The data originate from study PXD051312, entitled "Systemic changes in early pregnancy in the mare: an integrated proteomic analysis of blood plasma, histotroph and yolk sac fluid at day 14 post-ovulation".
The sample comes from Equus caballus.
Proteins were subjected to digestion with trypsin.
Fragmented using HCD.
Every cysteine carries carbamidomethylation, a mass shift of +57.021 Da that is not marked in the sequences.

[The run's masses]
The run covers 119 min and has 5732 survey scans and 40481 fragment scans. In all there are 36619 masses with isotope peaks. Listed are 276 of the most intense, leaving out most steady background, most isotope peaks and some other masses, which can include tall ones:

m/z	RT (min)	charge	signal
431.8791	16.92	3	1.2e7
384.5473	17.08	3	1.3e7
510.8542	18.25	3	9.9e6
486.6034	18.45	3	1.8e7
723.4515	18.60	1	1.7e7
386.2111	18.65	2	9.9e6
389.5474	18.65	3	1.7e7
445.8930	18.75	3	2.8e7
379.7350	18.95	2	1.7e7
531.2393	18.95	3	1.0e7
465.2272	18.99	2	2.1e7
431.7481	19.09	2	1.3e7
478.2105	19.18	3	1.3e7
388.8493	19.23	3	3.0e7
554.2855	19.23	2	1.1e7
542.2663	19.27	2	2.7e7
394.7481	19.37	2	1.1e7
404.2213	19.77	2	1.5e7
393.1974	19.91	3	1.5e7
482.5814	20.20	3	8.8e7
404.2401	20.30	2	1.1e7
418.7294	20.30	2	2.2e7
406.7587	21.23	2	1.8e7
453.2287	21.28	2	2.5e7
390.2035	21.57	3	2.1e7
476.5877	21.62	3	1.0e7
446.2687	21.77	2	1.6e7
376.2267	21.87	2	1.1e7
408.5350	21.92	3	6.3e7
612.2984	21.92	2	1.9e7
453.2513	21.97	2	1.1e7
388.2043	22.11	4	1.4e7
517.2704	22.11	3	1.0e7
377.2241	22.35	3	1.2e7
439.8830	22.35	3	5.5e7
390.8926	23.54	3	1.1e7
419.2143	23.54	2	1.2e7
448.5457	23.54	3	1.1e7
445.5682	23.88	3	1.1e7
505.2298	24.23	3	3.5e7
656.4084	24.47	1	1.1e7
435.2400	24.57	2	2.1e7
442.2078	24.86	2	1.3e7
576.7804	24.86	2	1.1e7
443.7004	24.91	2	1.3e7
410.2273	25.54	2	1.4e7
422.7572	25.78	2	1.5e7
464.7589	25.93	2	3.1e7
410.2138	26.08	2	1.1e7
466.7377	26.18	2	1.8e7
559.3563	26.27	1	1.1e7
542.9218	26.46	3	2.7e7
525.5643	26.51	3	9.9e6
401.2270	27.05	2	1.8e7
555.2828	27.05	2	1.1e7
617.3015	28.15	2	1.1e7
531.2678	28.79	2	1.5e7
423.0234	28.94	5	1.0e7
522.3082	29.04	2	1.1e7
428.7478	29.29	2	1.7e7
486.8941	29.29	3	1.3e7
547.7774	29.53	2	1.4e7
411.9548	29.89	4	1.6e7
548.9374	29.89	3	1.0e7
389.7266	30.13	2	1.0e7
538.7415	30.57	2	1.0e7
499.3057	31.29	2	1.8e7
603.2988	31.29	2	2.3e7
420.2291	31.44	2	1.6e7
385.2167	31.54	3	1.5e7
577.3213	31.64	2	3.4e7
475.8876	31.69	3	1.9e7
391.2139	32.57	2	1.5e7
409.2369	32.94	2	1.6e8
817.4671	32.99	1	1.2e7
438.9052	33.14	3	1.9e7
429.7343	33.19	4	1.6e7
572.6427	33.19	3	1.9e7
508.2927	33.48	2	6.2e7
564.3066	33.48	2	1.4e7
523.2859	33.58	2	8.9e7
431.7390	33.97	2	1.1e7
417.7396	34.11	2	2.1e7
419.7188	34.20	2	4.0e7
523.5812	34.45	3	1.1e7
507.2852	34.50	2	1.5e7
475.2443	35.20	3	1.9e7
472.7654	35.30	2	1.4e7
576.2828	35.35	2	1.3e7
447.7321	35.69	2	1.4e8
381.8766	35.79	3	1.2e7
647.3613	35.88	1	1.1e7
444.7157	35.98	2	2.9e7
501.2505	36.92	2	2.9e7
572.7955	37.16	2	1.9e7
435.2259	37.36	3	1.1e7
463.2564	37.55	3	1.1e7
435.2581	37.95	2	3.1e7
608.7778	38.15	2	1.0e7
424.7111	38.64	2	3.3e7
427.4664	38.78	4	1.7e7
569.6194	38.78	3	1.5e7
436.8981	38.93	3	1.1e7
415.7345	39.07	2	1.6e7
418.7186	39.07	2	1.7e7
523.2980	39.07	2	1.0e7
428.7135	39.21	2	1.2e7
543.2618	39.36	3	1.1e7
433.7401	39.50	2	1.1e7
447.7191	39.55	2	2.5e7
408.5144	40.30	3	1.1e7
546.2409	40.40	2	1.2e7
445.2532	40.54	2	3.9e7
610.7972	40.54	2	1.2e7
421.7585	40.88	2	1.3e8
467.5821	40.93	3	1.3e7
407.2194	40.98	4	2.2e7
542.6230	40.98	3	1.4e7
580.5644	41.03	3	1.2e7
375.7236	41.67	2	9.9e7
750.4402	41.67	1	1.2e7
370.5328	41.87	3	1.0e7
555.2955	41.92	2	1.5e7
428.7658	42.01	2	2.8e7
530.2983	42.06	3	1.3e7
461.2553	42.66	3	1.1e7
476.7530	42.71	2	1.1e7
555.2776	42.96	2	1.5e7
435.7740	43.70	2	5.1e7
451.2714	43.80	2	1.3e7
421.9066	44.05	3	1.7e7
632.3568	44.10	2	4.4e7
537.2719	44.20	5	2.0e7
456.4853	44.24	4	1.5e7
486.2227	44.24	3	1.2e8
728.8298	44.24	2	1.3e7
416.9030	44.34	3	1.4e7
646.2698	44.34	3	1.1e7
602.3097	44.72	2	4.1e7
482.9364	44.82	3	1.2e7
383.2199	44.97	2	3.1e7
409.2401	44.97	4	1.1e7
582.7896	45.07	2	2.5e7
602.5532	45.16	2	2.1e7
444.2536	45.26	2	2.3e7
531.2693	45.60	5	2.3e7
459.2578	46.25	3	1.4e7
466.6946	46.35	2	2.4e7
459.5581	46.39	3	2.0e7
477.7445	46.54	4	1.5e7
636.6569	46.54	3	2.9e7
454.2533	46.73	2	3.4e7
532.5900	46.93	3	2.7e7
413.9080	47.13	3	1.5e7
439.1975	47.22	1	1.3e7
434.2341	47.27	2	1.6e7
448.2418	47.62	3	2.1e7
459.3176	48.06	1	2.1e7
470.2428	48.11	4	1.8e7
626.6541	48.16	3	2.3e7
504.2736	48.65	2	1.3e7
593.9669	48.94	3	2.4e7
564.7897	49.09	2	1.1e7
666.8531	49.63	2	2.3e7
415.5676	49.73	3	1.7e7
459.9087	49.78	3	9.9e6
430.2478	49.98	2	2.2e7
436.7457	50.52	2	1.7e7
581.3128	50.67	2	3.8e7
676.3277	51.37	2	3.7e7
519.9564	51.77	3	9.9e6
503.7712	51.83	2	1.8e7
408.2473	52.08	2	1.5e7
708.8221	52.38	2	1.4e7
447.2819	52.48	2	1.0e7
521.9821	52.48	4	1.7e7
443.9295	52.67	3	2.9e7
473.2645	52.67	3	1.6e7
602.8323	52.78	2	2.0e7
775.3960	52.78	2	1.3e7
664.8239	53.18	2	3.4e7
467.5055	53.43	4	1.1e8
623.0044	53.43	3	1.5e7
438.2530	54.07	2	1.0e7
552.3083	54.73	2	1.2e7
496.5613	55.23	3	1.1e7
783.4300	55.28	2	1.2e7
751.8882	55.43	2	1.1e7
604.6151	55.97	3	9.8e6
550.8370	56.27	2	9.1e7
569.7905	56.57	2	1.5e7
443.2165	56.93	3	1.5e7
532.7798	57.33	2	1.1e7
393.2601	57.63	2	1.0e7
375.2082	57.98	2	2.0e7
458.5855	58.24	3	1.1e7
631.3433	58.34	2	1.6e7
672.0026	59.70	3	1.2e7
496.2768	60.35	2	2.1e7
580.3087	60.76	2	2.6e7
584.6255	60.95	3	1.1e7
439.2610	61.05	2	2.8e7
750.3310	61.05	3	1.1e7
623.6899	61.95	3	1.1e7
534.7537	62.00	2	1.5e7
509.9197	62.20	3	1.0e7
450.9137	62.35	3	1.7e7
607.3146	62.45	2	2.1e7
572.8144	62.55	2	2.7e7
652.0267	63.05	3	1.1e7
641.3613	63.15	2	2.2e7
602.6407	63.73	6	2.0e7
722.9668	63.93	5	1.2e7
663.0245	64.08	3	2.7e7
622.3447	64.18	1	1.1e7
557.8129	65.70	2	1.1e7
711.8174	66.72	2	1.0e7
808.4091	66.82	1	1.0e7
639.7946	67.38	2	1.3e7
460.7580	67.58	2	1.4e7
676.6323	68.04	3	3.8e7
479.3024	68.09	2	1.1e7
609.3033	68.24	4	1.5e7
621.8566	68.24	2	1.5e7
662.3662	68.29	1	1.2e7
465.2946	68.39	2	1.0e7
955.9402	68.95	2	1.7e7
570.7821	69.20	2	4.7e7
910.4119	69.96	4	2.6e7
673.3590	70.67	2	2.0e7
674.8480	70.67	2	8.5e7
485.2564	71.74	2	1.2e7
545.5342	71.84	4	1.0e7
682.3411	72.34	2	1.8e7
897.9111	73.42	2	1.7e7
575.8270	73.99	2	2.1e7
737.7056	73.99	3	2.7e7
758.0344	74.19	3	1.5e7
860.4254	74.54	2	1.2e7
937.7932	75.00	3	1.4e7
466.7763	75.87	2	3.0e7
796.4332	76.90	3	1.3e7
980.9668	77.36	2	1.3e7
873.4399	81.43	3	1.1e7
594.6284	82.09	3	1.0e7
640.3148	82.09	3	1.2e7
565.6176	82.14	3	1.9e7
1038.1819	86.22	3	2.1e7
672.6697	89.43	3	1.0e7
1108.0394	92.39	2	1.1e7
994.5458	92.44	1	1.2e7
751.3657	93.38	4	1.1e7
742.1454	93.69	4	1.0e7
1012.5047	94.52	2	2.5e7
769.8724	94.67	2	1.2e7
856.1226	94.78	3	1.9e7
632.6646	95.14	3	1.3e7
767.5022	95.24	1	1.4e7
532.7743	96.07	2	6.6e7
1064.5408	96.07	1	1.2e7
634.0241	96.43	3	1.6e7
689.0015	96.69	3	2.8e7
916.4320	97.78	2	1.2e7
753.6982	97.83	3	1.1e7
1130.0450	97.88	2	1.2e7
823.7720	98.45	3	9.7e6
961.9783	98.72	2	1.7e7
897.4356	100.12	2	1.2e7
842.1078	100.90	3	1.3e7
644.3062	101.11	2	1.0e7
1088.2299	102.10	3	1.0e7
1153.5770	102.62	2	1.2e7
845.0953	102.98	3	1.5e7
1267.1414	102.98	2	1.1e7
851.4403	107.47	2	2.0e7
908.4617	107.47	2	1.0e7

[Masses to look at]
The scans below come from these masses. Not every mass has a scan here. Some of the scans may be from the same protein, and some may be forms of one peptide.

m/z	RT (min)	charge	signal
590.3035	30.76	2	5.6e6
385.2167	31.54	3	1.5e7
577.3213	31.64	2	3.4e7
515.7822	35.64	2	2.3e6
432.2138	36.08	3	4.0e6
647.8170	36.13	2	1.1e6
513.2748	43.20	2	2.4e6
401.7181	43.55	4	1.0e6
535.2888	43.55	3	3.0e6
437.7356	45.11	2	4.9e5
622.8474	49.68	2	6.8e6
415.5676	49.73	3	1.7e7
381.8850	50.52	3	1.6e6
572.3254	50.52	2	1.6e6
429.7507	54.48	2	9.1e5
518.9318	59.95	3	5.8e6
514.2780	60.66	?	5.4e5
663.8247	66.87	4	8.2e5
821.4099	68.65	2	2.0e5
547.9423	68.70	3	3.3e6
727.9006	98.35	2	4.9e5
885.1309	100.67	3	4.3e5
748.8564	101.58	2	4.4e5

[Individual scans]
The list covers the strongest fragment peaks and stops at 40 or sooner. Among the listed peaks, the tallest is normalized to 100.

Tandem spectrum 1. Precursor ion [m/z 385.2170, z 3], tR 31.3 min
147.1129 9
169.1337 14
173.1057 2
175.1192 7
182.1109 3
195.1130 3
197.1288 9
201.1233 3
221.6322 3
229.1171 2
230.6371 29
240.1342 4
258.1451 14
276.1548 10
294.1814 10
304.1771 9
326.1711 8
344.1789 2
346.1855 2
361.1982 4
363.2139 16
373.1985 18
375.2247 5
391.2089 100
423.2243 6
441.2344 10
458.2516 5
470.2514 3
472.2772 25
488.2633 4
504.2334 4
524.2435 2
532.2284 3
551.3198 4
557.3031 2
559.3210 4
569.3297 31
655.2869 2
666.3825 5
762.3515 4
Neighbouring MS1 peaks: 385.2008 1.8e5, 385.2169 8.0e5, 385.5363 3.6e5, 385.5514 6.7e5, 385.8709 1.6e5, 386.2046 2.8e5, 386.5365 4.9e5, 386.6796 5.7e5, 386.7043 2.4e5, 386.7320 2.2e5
Peptide call: RFSPPPPVEK
ID confidence: very strong
Protein: Pseudouridine 5'-phosphatase (PUDP, F6Q1R8)
Marked peaks:
147.1129 9 y1
169.1337 14 int. PV-28
173.1057 2 unknown
175.1192 7 unknown
182.1109 3 unknown
195.1130 3 int. PP
197.1288 9 int. PV
201.1233 3 int. VE-28
221.6322 3 unknown
229.1171 2 int. VE
230.6371 29 unknown
240.1342 4 unknown
258.1451 14 y2-18
276.1548 10 y2
294.1814 10 int. PPV
304.1771 9 b2
326.1711 8 int. PVE
344.1789 2 unknown
346.1855 2 unknown
361.1982 4 unknown
363.2139 16 a3
373.1985 18 b3-18
375.2247 5 y3
391.2089 100 b3
423.2243 6 int. PPVE
441.2344 10 unknown
458.2516 5 unknown
470.2514 3 b4-18
472.2772 25 y4
488.2633 4 b4
504.2334 4 unknown
524.2435 2 unknown
532.2284 3 unknown
551.3198 4 y5-18
557.3031 2 unknown
559.3210 4 unknown
569.3297 31 y5
655.2869 2 unknown
666.3825 5 y6
762.3515 4 unknown

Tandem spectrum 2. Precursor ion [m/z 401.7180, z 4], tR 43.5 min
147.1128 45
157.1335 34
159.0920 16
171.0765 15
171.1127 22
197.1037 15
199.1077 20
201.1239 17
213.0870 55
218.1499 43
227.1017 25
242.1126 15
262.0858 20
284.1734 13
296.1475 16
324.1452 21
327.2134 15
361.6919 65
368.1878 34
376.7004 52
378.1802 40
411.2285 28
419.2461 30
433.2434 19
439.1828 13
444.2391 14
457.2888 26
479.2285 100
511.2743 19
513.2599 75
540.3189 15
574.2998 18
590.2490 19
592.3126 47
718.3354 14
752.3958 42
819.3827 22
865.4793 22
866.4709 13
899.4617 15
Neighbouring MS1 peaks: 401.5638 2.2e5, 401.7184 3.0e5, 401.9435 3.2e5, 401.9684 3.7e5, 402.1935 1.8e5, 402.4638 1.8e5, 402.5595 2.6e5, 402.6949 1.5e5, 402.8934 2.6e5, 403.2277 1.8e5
Peptide call: KGKPEPDIFLTCAK
ID confidence: very strong
Protein: Pseudouridine 5'-phosphatase (PUDP, F6Q1R8)
Marked peaks:
147.1128 45 y1
157.1335 34 unknown
159.0920 16 unknown
171.0765 15 unknown
171.1127 22 unknown
197.1037 15 unknown
199.1077 20 int. PE-28
201.1239 17 y2-17
213.0870 55 int. PD
218.1499 43 y2
227.1017 25 int. PE
242.1126 15 unknown
262.0858 20 int. TC
284.1734 13 unknown
296.1475 16 unknown
324.1452 21 unknown
327.2134 15 unknown
361.6919 65 unknown
368.1878 34 b7-17^2+
376.7004 52 b7^2+
378.1802 40 y3
411.2285 28 unknown
419.2461 30 unknown
433.2434 19 b8^2+
439.1828 13 int. PEPD
444.2391 14 unknown
457.2888 26 unknown
479.2285 100 y4
511.2743 19 unknown
513.2599 75 unknown
540.3189 15 b5
574.2998 18 y5-18
590.2490 19 unknown
592.3126 47 y5
718.3354 14 unknown
752.3958 42 b7
819.3827 22 unknown
865.4793 22 b8
866.4709 13 unknown
899.4617 15 unknown

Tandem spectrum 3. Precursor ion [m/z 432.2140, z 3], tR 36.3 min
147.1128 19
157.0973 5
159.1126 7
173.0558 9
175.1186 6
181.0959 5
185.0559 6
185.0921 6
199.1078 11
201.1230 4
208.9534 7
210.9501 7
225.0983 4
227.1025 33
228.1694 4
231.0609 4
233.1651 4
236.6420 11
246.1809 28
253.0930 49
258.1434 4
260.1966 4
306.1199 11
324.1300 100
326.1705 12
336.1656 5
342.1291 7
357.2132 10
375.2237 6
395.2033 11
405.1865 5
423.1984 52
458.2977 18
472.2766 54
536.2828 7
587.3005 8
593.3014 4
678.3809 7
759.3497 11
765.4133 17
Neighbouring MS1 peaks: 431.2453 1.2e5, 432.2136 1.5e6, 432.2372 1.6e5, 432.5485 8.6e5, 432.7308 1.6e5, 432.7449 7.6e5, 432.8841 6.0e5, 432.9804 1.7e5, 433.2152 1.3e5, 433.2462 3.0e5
Peptide call: DHAVLGDDPEVK
ID confidence: very strong
Protein: Pseudouridine 5'-phosphatase (PUDP, F6Q1R8)
Marked peaks:
147.1128 19 y1
157.0973 5 unknown
159.1126 7 unknown
173.0558 9 int. GD
175.1186 6 unknown
181.0959 5 unknown
185.0559 6 unknown
185.0921 6 unknown
199.1078 11 int. PE-28
201.1230 4 unknown
208.9534 7 unknown
210.9501 7 unknown
225.0983 4 a2
227.1025 33 int. PE
228.1694 4 y2-18
231.0609 4 int. DD
233.1651 4 unknown
236.6420 11 y4^2+
246.1809 28 y2
253.0930 49 b2
258.1434 4 unknown
260.1966 4 unknown
306.1199 11 b3-18
324.1300 100 b3
326.1705 12 int. PEV
336.1656 5 unknown
342.1291 7 int. DPE
357.2132 10 y3-18
375.2237 6 y3
395.2033 11 a4
405.1865 5 b4-18
423.1984 52 b4
458.2977 18 unknown
472.2766 54 y4
536.2828 7 b5
587.3005 8 y5
593.3014 4 b6
678.3809 7 unknown
759.3497 11 y7
765.4133 17 unknown

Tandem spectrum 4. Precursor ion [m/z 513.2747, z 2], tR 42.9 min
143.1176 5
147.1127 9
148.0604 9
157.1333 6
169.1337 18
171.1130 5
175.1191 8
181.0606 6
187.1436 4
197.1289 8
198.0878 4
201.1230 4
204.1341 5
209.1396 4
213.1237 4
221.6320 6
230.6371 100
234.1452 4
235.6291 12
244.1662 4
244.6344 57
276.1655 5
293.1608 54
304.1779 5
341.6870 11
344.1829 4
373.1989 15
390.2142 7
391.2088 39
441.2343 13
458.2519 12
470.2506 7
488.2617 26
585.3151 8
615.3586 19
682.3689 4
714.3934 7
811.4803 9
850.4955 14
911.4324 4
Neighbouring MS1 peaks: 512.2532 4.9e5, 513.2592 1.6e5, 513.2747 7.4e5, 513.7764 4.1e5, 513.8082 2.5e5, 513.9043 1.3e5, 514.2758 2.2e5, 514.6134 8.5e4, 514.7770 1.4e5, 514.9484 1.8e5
Relative to scan 1, this peptide measures about 128.09 Da lighter. The peaks in common include scan 1's b2, b3 and b4. Moved by the same mass: scan 1's y2 to 148.0604 (y1 here), y4 to 344.1829 (y3 here), y5 to 441.2343 (y4 here).
Peptide call: RFSPPPPVE
ID confidence: very strong
Protein: Pseudouridine 5'-phosphatase (PUDP, F6Q1R8)
Marked peaks:
143.1176 5 unknown
147.1127 9 unknown
148.0604 9 y1
157.1333 6 unknown
169.1337 18 int. PV-28
171.1130 5 unknown
175.1191 8 unknown
181.0606 6 unknown
187.1436 4 unknown
197.1289 8 int. PV
198.0878 4 unknown
201.1230 4 unknown
204.1341 5 unknown
209.1396 4 unknown
213.1237 4 unknown
221.6320 6 unknown
230.6371 100 unknown
234.1452 4 unknown
235.6291 12 b4-18^2+
244.1662 4 unknown
244.6344 57 b4^2+
276.1655 5 unknown
293.1608 54 b5^2+
304.1779 5 b2
341.6870 11 b6^2+
344.1829 4 y3
373.1989 15 b3-18
390.2142 7 b7^2+
391.2088 39 b3
441.2343 13 y4
458.2519 12 unknown
470.2506 7 b4-18
488.2617 26 b4
585.3151 8 b5
615.3586 19 unknown
682.3689 4 b6
714.3934 7 unknown
811.4803 9 unknown
850.4955 14 unknown
911.4324 4 unknown

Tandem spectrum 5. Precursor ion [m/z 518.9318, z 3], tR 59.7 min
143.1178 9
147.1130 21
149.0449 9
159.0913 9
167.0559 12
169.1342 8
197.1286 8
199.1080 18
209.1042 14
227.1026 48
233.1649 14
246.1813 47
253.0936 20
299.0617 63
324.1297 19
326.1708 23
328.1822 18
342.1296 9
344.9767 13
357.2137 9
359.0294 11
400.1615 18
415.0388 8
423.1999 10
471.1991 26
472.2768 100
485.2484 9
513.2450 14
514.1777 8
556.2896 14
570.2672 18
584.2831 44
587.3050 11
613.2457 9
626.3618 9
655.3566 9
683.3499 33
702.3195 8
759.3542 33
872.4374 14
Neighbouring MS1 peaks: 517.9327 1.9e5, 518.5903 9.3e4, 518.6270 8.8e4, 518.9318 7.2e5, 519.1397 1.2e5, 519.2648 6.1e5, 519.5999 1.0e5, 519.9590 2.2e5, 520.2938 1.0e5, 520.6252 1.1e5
Compared with scan 3, the neutral mass is about 260.15 Da heavier. Recurring here: that scan's y1, y2, y4, y5 and y7. Shifted by that mass: scan 3's b2 to 513.2450 (b4 here), b3 to 584.2831 (b5 here), b4 to 683.3499 (b6 here).
Peptide call: LFDHAVLGDDPEVK
ID confidence: very strong
Protein: Pseudouridine 5'-phosphatase (PUDP, F6Q1R8)
Marked peaks:
143.1178 9 unknown
147.1130 21 y1
149.0449 9 unknown
159.0913 9 unknown
167.0559 12 unknown
169.1342 8 unknown
197.1286 8 unknown
199.1080 18 int. PE-28
209.1042 14 int. HA
227.1026 48 int. PE
233.1649 14 a2
246.1813 47 y2
253.0936 20 int. DH
299.0617 63 unknown
324.1297 19 int. DHA
326.1708 23 int. PEV
328.1822 18 unknown
342.1296 9 int. DPE
344.9767 13 unknown
357.2137 9 y3-18
359.0294 11 unknown
400.1615 18 int. FDH
415.0388 8 unknown
423.1999 10 int. DHAV
471.1991 26 int. FDHA
472.2768 100 y4
485.2484 9 a4
513.2450 14 b4
514.1777 8 unknown
556.2896 14 a5
570.2672 18 unknown
584.2831 44 b5
587.3050 11 y5
613.2457 9 unknown
626.3618 9 unknown
655.3566 9 a6
683.3499 33 b6
702.3195 8 unknown
759.3542 33 y7
872.4374 14 y8

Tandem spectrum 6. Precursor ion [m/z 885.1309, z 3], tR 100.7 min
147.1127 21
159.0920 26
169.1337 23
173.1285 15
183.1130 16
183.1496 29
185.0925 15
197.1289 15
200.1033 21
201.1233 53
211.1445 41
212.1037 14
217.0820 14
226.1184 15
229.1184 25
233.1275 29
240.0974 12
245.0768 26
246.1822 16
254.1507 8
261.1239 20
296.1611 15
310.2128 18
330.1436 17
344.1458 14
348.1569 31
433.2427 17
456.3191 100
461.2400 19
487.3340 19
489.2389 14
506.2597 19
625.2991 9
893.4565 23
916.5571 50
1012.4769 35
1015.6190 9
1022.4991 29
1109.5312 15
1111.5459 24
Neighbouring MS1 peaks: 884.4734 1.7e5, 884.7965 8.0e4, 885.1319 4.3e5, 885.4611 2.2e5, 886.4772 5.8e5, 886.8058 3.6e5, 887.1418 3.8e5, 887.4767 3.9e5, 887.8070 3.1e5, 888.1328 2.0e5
Peptide call: DEVFRFVESCAQAVVPSYIPLVK
ID confidence: strong
Protein: Oxygen-dependent coproporphyrinogen-III oxidase, mitochondrial (CPOX, A0A9L0R251)
Marked peaks:
147.1127 21 y1
159.0920 26 unknown
169.1337 23 unknown
173.1285 15 unknown
183.1130 16 unknown
183.1496 29 unknown
185.0925 15 unknown
197.1289 15 unknown
200.1033 21 unknown
201.1233 53 unknown
211.1445 41 unknown
212.1037 14 unknown
217.0820 14 a2
226.1184 15 unknown
229.1184 25 unknown
233.1275 29 unknown
240.0974 12 unknown
245.0768 26 b2
246.1822 16 y2
254.1507 8 unknown
261.1239 20 unknown
296.1611 15 unknown
310.2128 18 int. PLV
330.1436 17 int. PSY-18
344.1458 14 b3
348.1569 31 int. PSY
433.2427 17 unknown
456.3191 100 y4
461.2400 19 int. PSYI
487.3340 19 unknown
489.2389 14 unknown
506.2597 19 unknown
625.2991 9 unknown
893.4565 23 b7
916.5571 50 y8
1012.4769 35 unknown
1015.6190 9 y9
1022.4991 29 b8
1109.5312 15 b9
1111.5459 24 unknown

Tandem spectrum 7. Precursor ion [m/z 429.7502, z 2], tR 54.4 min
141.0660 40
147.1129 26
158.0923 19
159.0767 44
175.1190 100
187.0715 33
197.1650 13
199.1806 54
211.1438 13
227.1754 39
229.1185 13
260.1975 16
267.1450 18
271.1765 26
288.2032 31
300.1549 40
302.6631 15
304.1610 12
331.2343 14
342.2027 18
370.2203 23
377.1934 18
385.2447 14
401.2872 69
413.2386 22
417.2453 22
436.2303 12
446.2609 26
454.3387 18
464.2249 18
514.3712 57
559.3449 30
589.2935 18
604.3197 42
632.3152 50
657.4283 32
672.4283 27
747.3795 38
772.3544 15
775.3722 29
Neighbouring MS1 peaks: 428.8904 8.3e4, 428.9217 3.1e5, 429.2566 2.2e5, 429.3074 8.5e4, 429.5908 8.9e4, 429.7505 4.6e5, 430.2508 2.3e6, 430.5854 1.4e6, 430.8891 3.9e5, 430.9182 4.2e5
Peptide call: GELLDAIK
ID confidence: very strong
Protein: a variant or close relative of Superoxide dismutase [Mn], mitochondrial (SOD2, Q9XS41)
Marked peaks:
141.0660 40 unknown
147.1129 26 y1
158.0923 19 unknown
159.0767 44 a2
175.1190 100 unknown
187.0715 33 b2
197.1650 13 unknown
199.1806 54 unknown
211.1438 13 unknown
227.1754 39 unknown
229.1185 13 unknown
260.1975 16 y2
267.1450 18 unknown
271.1765 26 unknown
288.2032 31 unknown
300.1549 40 b3
302.6631 15 unknown
304.1610 12 unknown
331.2343 14 y3
342.2027 18 int. LLD
370.2203 23 unknown
377.1934 18 unknown
385.2447 14 a4
401.2872 69 unknown
413.2386 22 b4
417.2453 22 unknown
436.2303 12 unknown
446.2609 26 y4
454.3387 18 unknown
464.2249 18 unknown
514.3712 57 unknown
559.3449 30 y5
589.2935 18 unknown
604.3197 42 unknown
632.3152 50 unknown
657.4283 32 unknown
672.4283 27 y6
747.3795 38 unknown
772.3544 15 unknown
775.3722 29 unknown

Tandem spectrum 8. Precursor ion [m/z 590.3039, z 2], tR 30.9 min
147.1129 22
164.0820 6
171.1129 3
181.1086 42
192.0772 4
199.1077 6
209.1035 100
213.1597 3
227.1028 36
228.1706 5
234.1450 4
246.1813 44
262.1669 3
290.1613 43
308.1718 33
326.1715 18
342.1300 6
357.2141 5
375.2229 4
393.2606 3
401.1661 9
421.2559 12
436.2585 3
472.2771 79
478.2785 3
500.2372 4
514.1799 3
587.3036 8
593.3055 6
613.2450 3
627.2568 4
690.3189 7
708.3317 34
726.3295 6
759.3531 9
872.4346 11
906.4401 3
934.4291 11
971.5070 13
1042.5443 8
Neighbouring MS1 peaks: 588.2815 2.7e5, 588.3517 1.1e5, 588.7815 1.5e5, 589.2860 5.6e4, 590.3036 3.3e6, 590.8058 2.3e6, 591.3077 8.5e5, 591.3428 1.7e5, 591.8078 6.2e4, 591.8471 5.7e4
Against scan 3, this peptide measures about 115.03 Da lighter. The peaks in common include scan 3's y1, y2, y3, y4, y5 and y7. Shifted by that mass: scan 3's b3 to 209.1035 (b2 here), b4 to 308.1718 (b3 here), b5 to 421.2559 (b4 here), b6 to 478.2785 (b5 here).
Peptide call: HAVLGDDPEVK
ID confidence: very strong
Protein: Pseudouridine 5'-phosphatase (PUDP, F6Q1R8)
Marked peaks:
147.1129 22 y1
164.0820 6 unknown
171.1129 3 int. AV
181.1086 42 a2
192.0772 4 unknown
199.1077 6 int. PE-28
209.1035 100 b2
213.1597 3 int. VL
227.1028 36 int. PE
228.1706 5 y2-18
234.1450 4 unknown
246.1813 44 y2
262.1669 3 unknown
290.1613 43 b3-18
308.1718 33 b3
326.1715 18 int. PEV
342.1300 6 int. DPE
357.2141 5 y3-18
375.2229 4 y3
393.2606 3 a4
401.1661 9 int. LGDD
421.2559 12 b4
436.2585 3 unknown
472.2771 79 y4
478.2785 3 b5
500.2372 4 unknown
514.1799 3 unknown
587.3036 8 y5
593.3055 6 b6
613.2450 3 unknown
627.2568 4 unknown
690.3189 7 b7-18
708.3317 34 b7
726.3295 6 unknown
759.3531 9 y7
872.4346 11 y8
906.4401 3 unknown
934.4291 11 b9
971.5070 13 y9
1042.5443 8 y10

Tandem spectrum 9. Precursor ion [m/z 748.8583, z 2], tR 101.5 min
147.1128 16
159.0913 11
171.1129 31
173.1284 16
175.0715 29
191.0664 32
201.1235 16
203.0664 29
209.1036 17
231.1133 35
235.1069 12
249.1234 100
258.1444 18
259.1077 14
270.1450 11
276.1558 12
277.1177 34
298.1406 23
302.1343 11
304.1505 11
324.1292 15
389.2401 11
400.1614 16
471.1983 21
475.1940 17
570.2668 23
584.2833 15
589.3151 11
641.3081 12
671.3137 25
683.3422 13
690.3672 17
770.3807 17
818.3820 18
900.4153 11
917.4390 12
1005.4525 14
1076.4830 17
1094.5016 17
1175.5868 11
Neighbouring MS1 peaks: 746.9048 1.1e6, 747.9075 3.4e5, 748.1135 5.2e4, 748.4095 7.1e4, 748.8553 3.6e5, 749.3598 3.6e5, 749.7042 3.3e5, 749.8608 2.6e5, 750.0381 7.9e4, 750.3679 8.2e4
Peptide call: EFFSLFDHAVLGD
ID confidence: weak
Protein: Pseudouridine 5'-phosphatase (PUDP, F6Q1R8), if the peptide is right
Marked peaks:
147.1128 16 unknown
159.0913 11 unknown
171.1129 31 unknown
173.1284 16 unknown
175.0715 29 unknown
191.0664 32 y2
201.1235 16 unknown
203.0664 29 unknown
209.1036 17 unknown
231.1133 35 unknown
235.1069 12 unknown
249.1234 100 a2
258.1444 18 unknown
259.1077 14 b2-18
270.1450 11 unknown
276.1558 12 unknown
277.1177 34 b2
298.1406 23 unknown
302.1343 11 unknown
304.1505 11 y3
324.1292 15 int. DHA
389.2401 11 unknown
400.1614 16 int. FDH
471.1983 21 int. FDHA
475.1940 17 unknown
570.2668 23 unknown
584.2833 15 unknown
589.3151 11 unknown
641.3081 12 unknown
671.3137 25 unknown
683.3422 13 unknown
690.3672 17 unknown
770.3807 17 unknown
818.3820 18 unknown
900.4153 11 unknown
917.4390 12 unknown
1005.4525 14 b8-18
1076.4830 17 b9-18
1094.5016 17 b9
1175.5868 11 unknown

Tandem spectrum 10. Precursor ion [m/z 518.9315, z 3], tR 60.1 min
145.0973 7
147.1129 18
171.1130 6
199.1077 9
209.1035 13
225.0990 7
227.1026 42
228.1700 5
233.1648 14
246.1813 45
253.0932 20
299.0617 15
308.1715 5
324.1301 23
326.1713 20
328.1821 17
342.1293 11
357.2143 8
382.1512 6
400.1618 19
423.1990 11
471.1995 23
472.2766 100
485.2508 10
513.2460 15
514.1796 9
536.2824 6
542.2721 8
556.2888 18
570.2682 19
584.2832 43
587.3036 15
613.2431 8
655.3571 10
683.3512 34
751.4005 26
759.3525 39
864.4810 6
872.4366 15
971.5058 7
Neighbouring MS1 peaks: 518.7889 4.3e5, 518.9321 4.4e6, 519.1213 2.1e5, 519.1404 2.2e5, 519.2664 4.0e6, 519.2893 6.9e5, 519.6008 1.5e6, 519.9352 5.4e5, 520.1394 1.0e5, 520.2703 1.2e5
Same precursor as scan 5 and at about the same time. Recurring here: that scan's b5, b6, y1, y2, y4, y5, y7 and y8.
Peptide call: LFDHAVLGDDPEVK
ID confidence: very strong
Protein: Pseudouridine 5'-phosphatase (PUDP, F6Q1R8)
Marked peaks:
145.0973 7 unknown
147.1129 18 y1
171.1130 6 int. AV
199.1077 9 int. PE-28
209.1035 13 int. HA
225.0990 7 int. DH-28
227.1026 42 int. PE
228.1700 5 y2-18
233.1648 14 a2
246.1813 45 y2
253.0932 20 int. DH
299.0617 15 unknown
308.1715 5 int. HAV
324.1301 23 int. DHA
326.1713 20 int. PEV
328.1821 17 unknown
342.1293 11 int. DPE
357.2143 8 y3-18
382.1512 6 unknown
400.1618 19 int. FDH
423.1990 11 int. DHAV
471.1995 23 int. FDHA
472.2766 100 y4
485.2508 10 a4
513.2460 15 b4
514.1796 9 unknown
536.2824 6 unknown
542.2721 8 unknown
556.2888 18 a5
570.2682 19 unknown
584.2832 43 b5
587.3036 15 y5
613.2431 8 unknown
655.3571 10 a6
683.3512 34 b6
751.4005 26 unknown
759.3525 39 y7
864.4810 6 unknown
872.4366 15 y8
971.5058 7 y9

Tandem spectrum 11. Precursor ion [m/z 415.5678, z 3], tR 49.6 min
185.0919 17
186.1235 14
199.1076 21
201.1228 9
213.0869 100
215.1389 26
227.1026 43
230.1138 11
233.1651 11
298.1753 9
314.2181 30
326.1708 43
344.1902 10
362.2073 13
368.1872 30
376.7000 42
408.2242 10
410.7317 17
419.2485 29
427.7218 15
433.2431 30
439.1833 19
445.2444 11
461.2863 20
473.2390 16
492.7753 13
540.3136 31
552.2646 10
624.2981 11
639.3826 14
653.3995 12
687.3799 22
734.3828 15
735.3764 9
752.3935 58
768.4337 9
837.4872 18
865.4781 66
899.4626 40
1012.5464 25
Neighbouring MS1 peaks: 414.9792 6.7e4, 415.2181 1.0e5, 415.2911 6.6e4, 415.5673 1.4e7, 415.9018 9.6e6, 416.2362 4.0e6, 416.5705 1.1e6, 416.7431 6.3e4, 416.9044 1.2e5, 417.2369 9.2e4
Relative to scan 2, the neutral mass is about 359.16 Da lighter. The peaks in common include that scan's b5, b7, b7^2+, b8 and b8^2+.
Peptide call: KGKPEPDIFLT
ID confidence: very strong
Protein: Pseudouridine 5'-phosphatase (PUDP, F6Q1R8)
Marked peaks:
185.0919 17 int. PD-28
186.1235 14 b2
199.1076 21 int. PE-28
201.1228 9 unknown
213.0869 100 int. PD
215.1389 26 y2-18
227.1026 43 int. PE
230.1138 11 unknown
233.1651 11 unknown
298.1753 9 unknown
314.2181 30 b3
326.1708 43 int. PDI
344.1902 10 unknown
362.2073 13 y3-18
368.1872 30 b7-17^2+
376.7000 42 b7^2+
408.2242 10 unknown
410.7317 17 unknown
419.2485 29 unknown
427.7218 15 unknown
433.2431 30 b8^2+
439.1833 19 int. PEPD
445.2444 11 unknown
461.2863 20 unknown
473.2390 16 int. PDIF
492.7753 13 unknown
540.3136 31 b5
552.2646 10 int. PEPDI
624.2981 11 unknown
639.3826 14 unknown
653.3995 12 unknown
687.3799 22 unknown
734.3828 15 b7-18
735.3764 9 unknown
752.3935 58 b7
768.4337 9 unknown
837.4872 18 a8
865.4781 66 b8
899.4626 40 unknown
1012.5464 25 b9

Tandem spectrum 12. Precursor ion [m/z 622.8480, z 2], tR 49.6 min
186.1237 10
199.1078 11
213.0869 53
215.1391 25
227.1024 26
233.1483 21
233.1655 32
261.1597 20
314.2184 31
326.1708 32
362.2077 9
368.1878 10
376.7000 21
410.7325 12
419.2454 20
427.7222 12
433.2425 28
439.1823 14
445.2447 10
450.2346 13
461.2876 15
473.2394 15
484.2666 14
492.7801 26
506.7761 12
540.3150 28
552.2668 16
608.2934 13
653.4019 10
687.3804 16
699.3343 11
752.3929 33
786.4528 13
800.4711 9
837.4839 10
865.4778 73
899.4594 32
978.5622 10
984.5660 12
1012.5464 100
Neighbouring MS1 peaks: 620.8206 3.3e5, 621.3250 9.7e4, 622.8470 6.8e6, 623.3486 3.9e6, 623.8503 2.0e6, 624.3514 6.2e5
Same neutral mass as scan 11, in a different charge state and at about the same time. The peaks in common include that scan's b2, b3, b5, b7, b7^2+, b8, b8^2+ and b9.
Peptide call: KGKPEPDIFLT
ID confidence: very strong
Protein: Pseudouridine 5'-phosphatase (PUDP, F6Q1R8)
Marked peaks:
186.1237 10 b2
199.1078 11 int. PE-28
213.0869 53 int. PD
215.1391 25 y2-18
227.1024 26 int. PE
233.1483 21 y2
233.1655 32 int. IF-28
261.1597 20 int. IF
314.2184 31 b3
326.1708 32 int. PDI
362.2077 9 y3-18
368.1878 10 b7-17^2+
376.7000 21 b7^2+
410.7325 12 unknown
419.2454 20 unknown
427.7222 12 unknown
433.2425 28 b8^2+
439.1823 14 int. PEPD
445.2447 10 unknown
450.2346 13 unknown
461.2876 15 unknown
473.2394 15 int. PDIF
484.2666 14 unknown
492.7801 26 unknown
506.7761 12 b9^2+
540.3150 28 b5
552.2668 16 int. PEPDI
608.2934 13 unknown
653.4019 10 unknown
687.3804 16 unknown
699.3343 11 int. PEPDIF
752.3929 33 b7
786.4528 13 unknown
800.4711 9 unknown
837.4839 10 a8
865.4778 73 b8
899.4594 32 unknown
978.5622 10 unknown
984.5660 12 unknown
1012.5464 100 b9

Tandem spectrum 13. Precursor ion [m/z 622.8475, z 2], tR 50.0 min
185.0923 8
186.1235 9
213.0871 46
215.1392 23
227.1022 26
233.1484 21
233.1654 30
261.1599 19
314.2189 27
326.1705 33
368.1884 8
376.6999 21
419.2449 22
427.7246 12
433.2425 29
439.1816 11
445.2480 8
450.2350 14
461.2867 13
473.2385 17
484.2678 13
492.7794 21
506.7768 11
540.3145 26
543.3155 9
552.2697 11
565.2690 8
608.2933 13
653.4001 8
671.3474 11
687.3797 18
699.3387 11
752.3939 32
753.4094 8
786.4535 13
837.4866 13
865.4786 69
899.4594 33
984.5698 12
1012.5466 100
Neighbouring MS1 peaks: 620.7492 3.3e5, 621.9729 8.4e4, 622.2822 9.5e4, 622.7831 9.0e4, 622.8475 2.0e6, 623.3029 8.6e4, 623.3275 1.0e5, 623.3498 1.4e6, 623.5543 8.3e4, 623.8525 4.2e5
Same precursor as scan 12 and at about the same time. Shared peaks include that scan's b5, b7, b7^2+, b8, b8^2+, b9, b9^2+ and y2.
Peptide call: KGKPEPDIFLT
ID confidence: very strong
Protein: Pseudouridine 5'-phosphatase (PUDP, F6Q1R8)
Marked peaks:
185.0923 8 int. PD-28
186.1235 9 b2
213.0871 46 int. PD
215.1392 23 y2-18
227.1022 26 int. PE
233.1484 21 y2
233.1654 30 int. IF-28
261.1599 19 int. IF
314.2189 27 b3
326.1705 33 int. PDI
368.1884 8 b7-17^2+
376.6999 21 b7^2+
419.2449 22 unknown
427.7246 12 unknown
433.2425 29 b8^2+
439.1816 11 int. PEPD
445.2480 8 unknown
450.2350 14 unknown
461.2867 13 unknown
473.2385 17 int. PDIF
484.2678 13 unknown
492.7794 21 unknown
506.7768 11 b9^2+
540.3145 26 b5
543.3155 9 unknown
552.2697 11 int. PEPDI
565.2690 8 unknown
608.2933 13 unknown
653.4001 8 unknown
671.3474 11 unknown
687.3797 18 unknown
699.3387 11 int. PEPDIF
752.3939 32 b7
753.4094 8 unknown
786.4535 13 unknown
837.4866 13 a8
865.4786 69 b8
899.4594 33 unknown
984.5698 12 unknown
1012.5466 100 b9

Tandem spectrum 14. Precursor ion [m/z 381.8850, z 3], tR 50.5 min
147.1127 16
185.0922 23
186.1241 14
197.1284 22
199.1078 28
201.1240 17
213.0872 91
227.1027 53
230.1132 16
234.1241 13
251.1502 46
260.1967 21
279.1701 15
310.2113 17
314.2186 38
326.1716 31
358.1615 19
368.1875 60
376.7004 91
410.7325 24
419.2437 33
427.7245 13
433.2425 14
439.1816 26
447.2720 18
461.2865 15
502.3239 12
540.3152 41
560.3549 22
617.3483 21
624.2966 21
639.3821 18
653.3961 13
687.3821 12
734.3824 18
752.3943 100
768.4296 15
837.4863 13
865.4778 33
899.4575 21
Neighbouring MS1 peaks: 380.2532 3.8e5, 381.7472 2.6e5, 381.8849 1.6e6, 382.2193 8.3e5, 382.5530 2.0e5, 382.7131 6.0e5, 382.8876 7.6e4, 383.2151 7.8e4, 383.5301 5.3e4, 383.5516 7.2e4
Relative to scan 13, this peptide measures about 101.05 Da lighter. Shared peaks include that scan's b2, b3, b5, b7, b7^2+, b8 and b8^2+.
Peptide call: KGKPEPDIFL
ID confidence: very strong
Protein: Pseudouridine 5'-phosphatase (PUDP, F6Q1R8)
Marked peaks:
147.1127 16 unknown
185.0922 23 unknown
186.1241 14 b2
197.1284 22 unknown
199.1078 28 unknown
201.1240 17 unknown
213.0872 91 unknown
227.1027 53 unknown
230.1132 16 unknown
234.1241 13 unknown
251.1502 46 unknown
260.1967 21 unknown
279.1701 15 y2
310.2113 17 unknown
314.2186 38 b3
326.1716 31 int. PDI
358.1615 19 unknown
368.1875 60 b7-17^2+
376.7004 91 b7^2+
410.7325 24 unknown
419.2437 33 unknown
427.7245 13 unknown
433.2425 14 b8^2+
439.1816 26 int. PEPD
447.2720 18 unknown
461.2865 15 unknown
502.3239 12 unknown
540.3152 41 b5
560.3549 22 unknown
617.3483 21 unknown
624.2966 21 unknown
639.3821 18 unknown
653.3961 13 unknown
687.3821 12 unknown
734.3824 18 b7-18
752.3943 100 b7
768.4296 15 unknown
837.4863 13 a8
865.4778 33 b8
899.4575 21 unknown

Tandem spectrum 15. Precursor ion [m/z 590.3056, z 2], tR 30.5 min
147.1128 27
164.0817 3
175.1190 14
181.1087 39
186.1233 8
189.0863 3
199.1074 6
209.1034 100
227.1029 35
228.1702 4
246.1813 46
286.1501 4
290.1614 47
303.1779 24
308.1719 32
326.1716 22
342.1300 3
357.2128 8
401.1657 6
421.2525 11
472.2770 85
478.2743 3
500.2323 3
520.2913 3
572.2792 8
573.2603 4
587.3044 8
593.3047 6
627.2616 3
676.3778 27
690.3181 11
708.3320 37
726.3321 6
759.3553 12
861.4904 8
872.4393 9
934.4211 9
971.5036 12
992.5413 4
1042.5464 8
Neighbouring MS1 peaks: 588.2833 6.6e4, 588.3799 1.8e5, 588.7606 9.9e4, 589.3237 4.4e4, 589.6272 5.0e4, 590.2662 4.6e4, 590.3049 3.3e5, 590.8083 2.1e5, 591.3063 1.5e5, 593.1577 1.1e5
Same precursor as scan 8 and at about the same time. Recurring here: scan 8's y1, y2, y4, y5, y7, y8, y9 and y10.
Peptide call: HAVLGDDPEVK
ID confidence: very strong
Protein: Pseudouridine 5'-phosphatase (PUDP, F6Q1R8)
Marked peaks:
147.1128 27 y1
164.0817 3 unknown
175.1190 14 unknown
181.1087 39 a2
186.1233 8 unknown
189.0863 3 unknown
199.1074 6 int. PE-28
209.1034 100 b2
227.1029 35 int. PE
228.1702 4 y2-18
246.1813 46 y2
286.1501 4 unknown
290.1614 47 b3-18
303.1779 24 unknown
308.1719 32 b3
326.1716 22 int. PEV
342.1300 3 int. DPE
357.2128 8 y3-18
401.1657 6 int. LGDD
421.2525 11 b4
472.2770 85 y4
478.2743 3 b5
500.2323 3 unknown
520.2913 3 unknown
572.2792 8 unknown
573.2603 4 unknown
587.3044 8 y5
593.3047 6 b6
627.2616 3 unknown
676.3778 27 unknown
690.3181 11 b7-18
708.3320 37 b7
726.3321 6 unknown
759.3553 12 y7
861.4904 8 unknown
872.4393 9 y8
934.4211 9 b9
971.5036 12 y9
992.5413 4 unknown
1042.5464 8 y10

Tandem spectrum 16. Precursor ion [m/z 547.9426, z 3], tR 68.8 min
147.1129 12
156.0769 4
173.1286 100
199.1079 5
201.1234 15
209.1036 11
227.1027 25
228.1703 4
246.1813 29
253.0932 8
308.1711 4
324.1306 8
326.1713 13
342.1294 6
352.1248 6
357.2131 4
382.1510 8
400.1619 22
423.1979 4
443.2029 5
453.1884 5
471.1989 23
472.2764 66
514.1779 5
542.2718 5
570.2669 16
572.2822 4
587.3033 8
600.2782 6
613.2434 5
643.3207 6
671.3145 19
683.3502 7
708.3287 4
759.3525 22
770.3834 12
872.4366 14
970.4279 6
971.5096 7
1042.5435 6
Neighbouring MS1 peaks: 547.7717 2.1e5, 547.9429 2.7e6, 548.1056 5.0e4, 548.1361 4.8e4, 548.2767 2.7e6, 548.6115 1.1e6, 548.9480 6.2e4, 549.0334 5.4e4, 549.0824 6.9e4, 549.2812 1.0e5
Compared with scan 5, this peptide measures about 87.03 Da heavier. The peaks in common include that scan's y1, y2, y4, y5, y7 and y8. Shifted by that mass: that scan's b4 to 600.2782 (b5 here), b5 to 671.3145 (b6 here), b6 to 770.3834 (b7 here).
Peptide call: SLFDHAVLGDDPEVK
ID confidence: very strong
Protein: Pseudouridine 5'-phosphatase (PUDP, F6Q1R8)
Marked peaks:
147.1129 12 y1
156.0769 4 unknown
173.1286 100 a2
199.1079 5 int. PE-28
201.1234 15 b2
209.1036 11 int. HA
227.1027 25 int. PE
228.1703 4 y2-18
246.1813 29 y2
253.0932 8 int. DH
308.1711 4 int. HAV
324.1306 8 int. DHA
326.1713 13 int. PEV
342.1294 6 int. DPE
352.1248 6 unknown
357.2131 4 y3-18
382.1510 8 unknown
400.1619 22 int. FDH
423.1979 4 int. DHAV
443.2029 5 unknown
453.1884 5 unknown
471.1989 23 int. FDHA
472.2764 66 y4
514.1779 5 unknown
542.2718 5 p-17^3+
570.2669 16 unknown
572.2822 4 a5
587.3033 8 y5
600.2782 6 b5
613.2434 5 unknown
643.3207 6 a6
671.3145 19 b6
683.3502 7 unknown
708.3287 4 unknown
759.3525 22 y7
770.3834 12 b7
872.4366 14 y8
970.4279 6 unknown
971.5096 7 y9
1042.5435 6 y10

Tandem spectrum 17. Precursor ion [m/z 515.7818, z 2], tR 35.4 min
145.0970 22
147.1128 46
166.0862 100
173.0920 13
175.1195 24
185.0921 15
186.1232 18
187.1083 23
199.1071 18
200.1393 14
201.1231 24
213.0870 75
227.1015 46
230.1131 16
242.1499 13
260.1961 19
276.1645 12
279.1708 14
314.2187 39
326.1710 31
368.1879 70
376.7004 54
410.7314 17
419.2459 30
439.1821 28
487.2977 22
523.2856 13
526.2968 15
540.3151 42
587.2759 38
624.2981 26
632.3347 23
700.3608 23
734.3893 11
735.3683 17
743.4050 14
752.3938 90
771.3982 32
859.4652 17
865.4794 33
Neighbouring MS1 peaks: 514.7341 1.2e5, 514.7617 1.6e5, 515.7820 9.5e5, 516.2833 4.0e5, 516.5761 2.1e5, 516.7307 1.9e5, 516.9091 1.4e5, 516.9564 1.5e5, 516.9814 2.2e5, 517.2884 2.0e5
Compared with scan 14, this peptide measures about 113.08 Da lighter. Shared peaks include that scan's b2, b3, b5, b7, b7^2+ and b8. Shifted by that mass: scan 14's y2 to 166.0862 (y1 here).
Peptide call: KGKPEPDIF
ID confidence: very strong
Protein: Pseudouridine 5'-phosphatase (PUDP, F6Q1R8)
Marked peaks:
145.0970 22 unknown
147.1128 46 unknown
166.0862 100 y1
173.0920 13 unknown
175.1195 24 unknown
185.0921 15 int. PD-28
186.1232 18 b2
187.1083 23 unknown
199.1071 18 int. PE-28
200.1393 14 unknown
201.1231 24 unknown
213.0870 75 int. PD
227.1015 46 int. PE
230.1131 16 unknown
242.1499 13 unknown
260.1961 19 unknown
276.1645 12 unknown
279.1708 14 y2
314.2187 39 b3
326.1710 31 int. PDI
368.1879 70 b7-17^2+
376.7004 54 b7^2+
410.7314 17 unknown
419.2459 30 unknown
439.1821 28 int. PEPD
487.2977 22 unknown
523.2856 13 b5-17
526.2968 15 unknown
540.3151 42 b5
587.2759 38 unknown
624.2981 26 unknown
632.3347 23 unknown
700.3608 23 unknown
734.3893 11 b7-18
735.3683 17 b7-17
743.4050 14 unknown
752.3938 90 b7
771.3982 32 unknown
859.4652 17 unknown
865.4794 33 b8

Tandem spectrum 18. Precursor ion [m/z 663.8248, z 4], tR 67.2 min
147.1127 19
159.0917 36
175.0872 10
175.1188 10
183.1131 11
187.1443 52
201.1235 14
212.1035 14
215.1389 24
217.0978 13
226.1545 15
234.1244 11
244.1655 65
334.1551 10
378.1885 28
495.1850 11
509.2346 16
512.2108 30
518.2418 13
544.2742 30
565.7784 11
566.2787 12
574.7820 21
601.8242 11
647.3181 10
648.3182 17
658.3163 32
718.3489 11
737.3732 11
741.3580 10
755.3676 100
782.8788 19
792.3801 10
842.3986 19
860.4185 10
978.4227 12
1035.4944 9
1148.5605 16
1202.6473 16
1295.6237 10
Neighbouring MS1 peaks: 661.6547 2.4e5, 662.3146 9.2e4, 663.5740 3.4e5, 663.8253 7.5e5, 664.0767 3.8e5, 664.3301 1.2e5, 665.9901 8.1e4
Peptide call: FNGGGHINHTIFWTNLSPNGGGEPK isolated at M+1
ID confidence: strong
Protein: Superoxide dismutase [Mn], mitochondrial (SOD2, Q9XS41)
Marked peaks:
147.1127 19 y1
159.0917 36 immonium W
175.0872 10 unknown
175.1188 10 unknown
183.1131 11 int. LS-18
187.1443 52 int. TI-28
201.1235 14 int. LS
212.1035 14 int. PN
215.1389 24 int. TI
217.0978 13 unknown
226.1545 15 y2-18
234.1244 11 a2
244.1655 65 y2
334.1551 10 int. FW
378.1885 28 y8^2+
495.1850 11 unknown
509.2346 16 b10-18^2+
512.2108 30 int. PNGGGE
518.2418 13 b10^2+
544.2742 30 y6
565.7784 11 b11-18^2+
566.2787 12 b11-18^2+ 13C
574.7820 21 b11^2+
601.8242 11 unknown
647.3181 10 unknown
648.3182 17 b12^2+
658.3163 32 y7
718.3489 11 unknown
737.3732 11 unknown
741.3580 10 b13^2+
755.3676 100 y8
782.8788 19 b14-18^2+
792.3801 10 unknown
842.3986 19 y9
860.4185 10 unknown
978.4227 12 unknown
1035.4944 9 unknown
1148.5605 16 b11
1202.6473 16 unknown
1295.6237 10 b12

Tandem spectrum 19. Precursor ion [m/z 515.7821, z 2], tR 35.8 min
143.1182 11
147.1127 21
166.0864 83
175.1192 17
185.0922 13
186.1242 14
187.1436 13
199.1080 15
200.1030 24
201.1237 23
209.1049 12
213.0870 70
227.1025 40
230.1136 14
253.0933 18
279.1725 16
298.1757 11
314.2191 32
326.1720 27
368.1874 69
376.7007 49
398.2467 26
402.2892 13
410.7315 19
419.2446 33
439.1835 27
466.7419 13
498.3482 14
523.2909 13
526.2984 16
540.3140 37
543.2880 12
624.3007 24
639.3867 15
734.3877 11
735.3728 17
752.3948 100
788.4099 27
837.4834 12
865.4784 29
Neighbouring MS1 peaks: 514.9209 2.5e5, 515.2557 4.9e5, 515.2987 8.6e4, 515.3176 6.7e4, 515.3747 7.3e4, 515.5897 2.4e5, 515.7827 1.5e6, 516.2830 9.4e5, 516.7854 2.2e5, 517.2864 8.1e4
The same precursor as scan 17 and at about the same time. The peaks in common include scan 17's b2, b3, b5, b7, b7^2+, b8, y1 and y2.
Peptide call: KGKPEPDIF
ID confidence: very strong
Protein: Pseudouridine 5'-phosphatase (PUDP, F6Q1R8)
Marked peaks:
143.1182 11 unknown
147.1127 21 unknown
166.0864 83 y1
175.1192 17 unknown
185.0922 13 int. PD-28
186.1242 14 b2
187.1436 13 unknown
199.1080 15 int. PE-28
200.1030 24 unknown
201.1237 23 unknown
209.1049 12 unknown
213.0870 70 int. PD
227.1025 40 int. PE
230.1136 14 unknown
253.0933 18 unknown
279.1725 16 y2
298.1757 11 unknown
314.2191 32 b3
326.1720 27 int. PDI
368.1874 69 b7-17^2+
376.7007 49 b7^2+
398.2467 26 unknown
402.2892 13 unknown
410.7315 19 unknown
419.2446 33 unknown
439.1835 27 int. PEPD
466.7419 13 unknown
498.3482 14 unknown
523.2909 13 b5-17
526.2984 16 unknown
540.3140 37 b5
543.2880 12 unknown
624.3007 24 unknown
639.3867 15 unknown
734.3877 11 b7-18
735.3728 17 b7-17
752.3948 100 b7
788.4099 27 unknown
837.4834 12 a8
865.4784 29 b8

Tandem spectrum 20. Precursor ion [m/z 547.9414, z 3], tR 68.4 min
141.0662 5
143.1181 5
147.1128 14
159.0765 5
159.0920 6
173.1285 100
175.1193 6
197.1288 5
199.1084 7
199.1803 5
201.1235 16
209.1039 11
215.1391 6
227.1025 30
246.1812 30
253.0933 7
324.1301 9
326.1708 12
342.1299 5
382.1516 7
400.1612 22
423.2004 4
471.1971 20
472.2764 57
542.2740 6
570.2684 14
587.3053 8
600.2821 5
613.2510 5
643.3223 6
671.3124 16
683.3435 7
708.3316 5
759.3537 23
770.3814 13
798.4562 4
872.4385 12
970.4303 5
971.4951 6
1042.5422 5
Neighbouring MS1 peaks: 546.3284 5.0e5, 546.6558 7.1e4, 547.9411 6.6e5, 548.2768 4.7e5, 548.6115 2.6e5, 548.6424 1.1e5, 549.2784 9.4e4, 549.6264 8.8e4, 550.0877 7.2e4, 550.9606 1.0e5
The same precursor as scan 16 and at about the same time. The peaks in common include that scan's y1, y2, y4, y5, y7, y8, y9 and y10.
Peptide call: SLFDHAVLGDDPEVK
ID confidence: very strong
Protein: Pseudouridine 5'-phosphatase (PUDP, F6Q1R8)
Marked peaks:
141.0662 5 unknown
143.1181 5 unknown
147.1128 14 y1
159.0765 5 unknown
159.0920 6 unknown
173.1285 100 a2
175.1193 6 unknown
197.1288 5 unknown
199.1084 7 int. PE-28
199.1803 5 unknown
201.1235 16 b2
209.1039 11 int. HA
215.1391 6 unknown
227.1025 30 int. PE
246.1812 30 y2
253.0933 7 int. DH
324.1301 9 int. DHA
326.1708 12 int. PEV
342.1299 5 int. DPE
382.1516 7 unknown
400.1612 22 int. FDH
423.2004 4 int. DHAV
471.1971 20 int. FDHA
472.2764 57 y4
542.2740 6 p-17^3+
570.2684 14 y5-17
587.3053 8 y5
600.2821 5 b5
613.2510 5 unknown
643.3223 6 a6
671.3124 16 b6
683.3435 7 unknown
708.3316 5 unknown
759.3537 23 y7
770.3814 13 b7
798.4562 4 unknown
872.4385 12 y8
970.4303 5 unknown
971.4951 6 y9
1042.5422 5 y10

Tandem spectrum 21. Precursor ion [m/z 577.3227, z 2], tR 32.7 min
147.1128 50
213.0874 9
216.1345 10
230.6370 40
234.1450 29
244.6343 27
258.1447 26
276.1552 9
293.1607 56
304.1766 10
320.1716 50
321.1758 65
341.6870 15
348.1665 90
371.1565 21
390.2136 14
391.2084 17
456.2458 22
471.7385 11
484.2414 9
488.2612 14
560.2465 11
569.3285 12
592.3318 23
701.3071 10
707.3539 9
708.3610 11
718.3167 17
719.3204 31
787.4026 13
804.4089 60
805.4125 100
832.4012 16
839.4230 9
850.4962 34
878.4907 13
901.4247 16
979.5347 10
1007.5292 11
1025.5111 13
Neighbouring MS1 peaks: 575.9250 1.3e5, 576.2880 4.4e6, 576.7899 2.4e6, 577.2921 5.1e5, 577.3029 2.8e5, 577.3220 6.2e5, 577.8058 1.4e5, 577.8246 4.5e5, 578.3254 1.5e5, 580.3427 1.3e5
The same neutral mass as scan 1, in a different charge state. Recurring here: that scan's b2, b3, b4, y1, y2 and y5.
Peptide call: RFSPPPPVEK
ID confidence: very strong
Protein: Pseudouridine 5'-phosphatase (PUDP, F6Q1R8)
Marked peaks:
147.1128 50 y1
213.0874 9 unknown
216.1345 10 unknown
230.6370 40 unknown
234.1450 29 unknown
244.6343 27 unknown
258.1447 26 y2-18
276.1552 9 y2
293.1607 56 b5^2+
304.1766 10 b2
320.1716 50 unknown
321.1758 65 unknown
341.6870 15 b6^2+
348.1665 90 unknown
371.1565 21 unknown
390.2136 14 b7^2+
391.2084 17 b3
456.2458 22 unknown
471.7385 11 unknown
484.2414 9 unknown
488.2612 14 b4
560.2465 11 unknown
569.3285 12 y5
592.3318 23 unknown
701.3071 10 unknown
707.3539 9 unknown
708.3610 11 unknown
718.3167 17 unknown
719.3204 31 unknown
787.4026 13 unknown
804.4089 60 unknown
805.4125 100 unknown
832.4012 16 unknown
839.4230 9 unknown
850.4962 34 a8
878.4907 13 b8
901.4247 16 unknown
979.5347 10 a9
1007.5292 11 b9
1025.5111 13 unknown

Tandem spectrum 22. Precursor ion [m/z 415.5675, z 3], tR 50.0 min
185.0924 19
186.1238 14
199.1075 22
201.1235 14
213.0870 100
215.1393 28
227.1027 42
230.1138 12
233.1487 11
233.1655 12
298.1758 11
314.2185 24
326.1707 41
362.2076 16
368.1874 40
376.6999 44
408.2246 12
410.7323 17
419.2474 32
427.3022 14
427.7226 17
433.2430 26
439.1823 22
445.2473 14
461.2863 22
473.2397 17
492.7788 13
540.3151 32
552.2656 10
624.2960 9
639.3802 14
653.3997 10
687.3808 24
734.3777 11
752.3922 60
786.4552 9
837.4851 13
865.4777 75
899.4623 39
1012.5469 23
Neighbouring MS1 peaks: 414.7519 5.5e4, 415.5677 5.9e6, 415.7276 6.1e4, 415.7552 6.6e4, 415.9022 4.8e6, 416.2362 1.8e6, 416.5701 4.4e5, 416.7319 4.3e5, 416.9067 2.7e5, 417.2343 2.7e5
The same neutral mass as scan 13, at another charge and at about the same time. Shared peaks include scan 13's b3, b5, b7, b7^2+, b8, b8^2+, b9 and y2.
Peptide call: KGKPEPDIFLT
ID confidence: very strong
Protein: Pseudouridine 5'-phosphatase (PUDP, F6Q1R8)
Marked peaks:
185.0924 19 int. PD-28
186.1238 14 b2
199.1075 22 int. PE-28
201.1235 14 unknown
213.0870 100 int. PD
215.1393 28 y2-18
227.1027 42 int. PE
230.1138 12 unknown
233.1487 11 y2
233.1655 12 unknown
298.1758 11 unknown
314.2185 24 b3
326.1707 41 int. PDI
362.2076 16 y3-18
368.1874 40 b7-17^2+
376.6999 44 b7^2+
408.2246 12 unknown
410.7323 17 unknown
419.2474 32 unknown
427.3022 14 unknown
427.7226 17 unknown
433.2430 26 b8^2+
439.1823 22 int. PEPD
445.2473 14 unknown
461.2863 22 unknown
473.2397 17 int. PDIF
492.7788 13 unknown
540.3151 32 b5
552.2656 10 int. PEPDI
624.2960 9 unknown
639.3802 14 unknown
653.3997 10 unknown
687.3808 24 unknown
734.3777 11 b7-18
752.3922 60 b7
786.4552 9 unknown
837.4851 13 a8
865.4777 75 b8
899.4623 39 unknown
1012.5469 23 b9

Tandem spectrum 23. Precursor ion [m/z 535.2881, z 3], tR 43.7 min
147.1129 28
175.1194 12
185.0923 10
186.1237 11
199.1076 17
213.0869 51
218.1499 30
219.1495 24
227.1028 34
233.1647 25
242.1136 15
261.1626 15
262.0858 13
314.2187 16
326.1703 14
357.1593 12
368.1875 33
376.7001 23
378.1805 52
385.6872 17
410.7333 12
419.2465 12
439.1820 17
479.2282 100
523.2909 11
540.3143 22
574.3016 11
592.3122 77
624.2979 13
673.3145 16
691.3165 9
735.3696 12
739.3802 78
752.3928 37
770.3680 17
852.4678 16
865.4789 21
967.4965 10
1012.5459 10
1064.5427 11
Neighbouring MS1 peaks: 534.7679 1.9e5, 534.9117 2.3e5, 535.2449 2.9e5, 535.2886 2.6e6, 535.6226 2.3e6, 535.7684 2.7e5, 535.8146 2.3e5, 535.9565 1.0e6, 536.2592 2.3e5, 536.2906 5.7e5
Same neutral mass as scan 2, at another charge and at about the same time. Shared peaks include scan 2's b7, b7^2+, b8, y1, y2, y3, y4 and y5.
Peptide call: KGKPEPDIFLTCAK
ID confidence: very strong
Protein: Pseudouridine 5'-phosphatase (PUDP, F6Q1R8)
Marked peaks:
147.1129 28 y1
175.1194 12 unknown
185.0923 10 int. PD-28
186.1237 11 b2
199.1076 17 int. PE-28
213.0869 51 int. PD
218.1499 30 y2
219.1495 24 unknown
227.1028 34 int. PE
233.1647 25 unknown
242.1136 15 unknown
261.1626 15 unknown
262.0858 13 int. TC
314.2187 16 b3
326.1703 14 int. PDI
357.1593 12 unknown
368.1875 33 b7-17^2+
376.7001 23 b7^2+
378.1805 52 y3
385.6872 17 unknown
410.7333 12 unknown
419.2465 12 unknown
439.1820 17 int. PEPD
479.2282 100 y4
523.2909 11 b5-17
540.3143 22 b5
574.3016 11 y5-18
592.3122 77 y5
624.2979 13 unknown
673.3145 16 unknown
691.3165 9 unknown
735.3696 12 b7-17
739.3802 78 y6
752.3928 37 b7
770.3680 17 unknown
852.4678 16 y7
865.4789 21 b8
967.4965 10 y8
1012.5459 10 b9
1064.5427 11 y9

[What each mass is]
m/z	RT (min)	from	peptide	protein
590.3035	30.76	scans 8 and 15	HAVLGDDPEVK	PUDP
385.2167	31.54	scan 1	RFSPPPPVEK	PUDP
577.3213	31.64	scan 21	RFSPPPPVEK	PUDP
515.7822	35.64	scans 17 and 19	KGKPEPDIF	PUDP
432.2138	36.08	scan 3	DHAVLGDDPEVK	PUDP
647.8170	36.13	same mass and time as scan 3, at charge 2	DHAVLGDDPEVK	PUDP
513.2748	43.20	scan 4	RFSPPPPVE	PUDP
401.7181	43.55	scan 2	KGKPEPDIFLTCAK	PUDP
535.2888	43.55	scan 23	KGKPEPDIFLTCAK	PUDP
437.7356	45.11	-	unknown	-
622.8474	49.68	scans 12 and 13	KGKPEPDIFLT	PUDP
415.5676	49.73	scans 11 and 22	KGKPEPDIFLT	PUDP
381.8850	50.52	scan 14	KGKPEPDIFL	PUDP
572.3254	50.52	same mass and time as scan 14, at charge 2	KGKPEPDIFL	PUDP
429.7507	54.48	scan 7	GELLDAIK	a variant or close relative of SOD2
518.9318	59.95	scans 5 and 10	LFDHAVLGDDPEVK	PUDP
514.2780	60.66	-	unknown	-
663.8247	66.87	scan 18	FNGGGHINHTIFWTNLSPNGGGEPK isolated at M+1	SOD2
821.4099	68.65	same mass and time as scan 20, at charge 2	SLFDHAVLGDDPEVK	PUDP
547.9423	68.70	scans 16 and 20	SLFDHAVLGDDPEVK	PUDP
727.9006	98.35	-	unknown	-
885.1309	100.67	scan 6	DEVFRFVESCAQAVVPSYIPLVK	CPOX
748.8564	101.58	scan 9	EFFSLFDHAVLGD (uncertain)	PUDP, if the peptide is right

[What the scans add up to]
- Scans 1, 2, 3, 4, 5, 8, 10, 11, 12, 13, 14, 15, 16, 17, 19, 20, 21, 22 and 23: 10 peptides of Pseudouridine 5'-phosphatase (PUDP, F6Q1R8). These scans cover residues 135-173 of its 239 residues. Scan 9 may belong here too.
- Scans 7 and 18: 2 peptides of Superoxide dismutase [Mn], mitochondrial (SOD2, Q9XS41) or of its close relatives.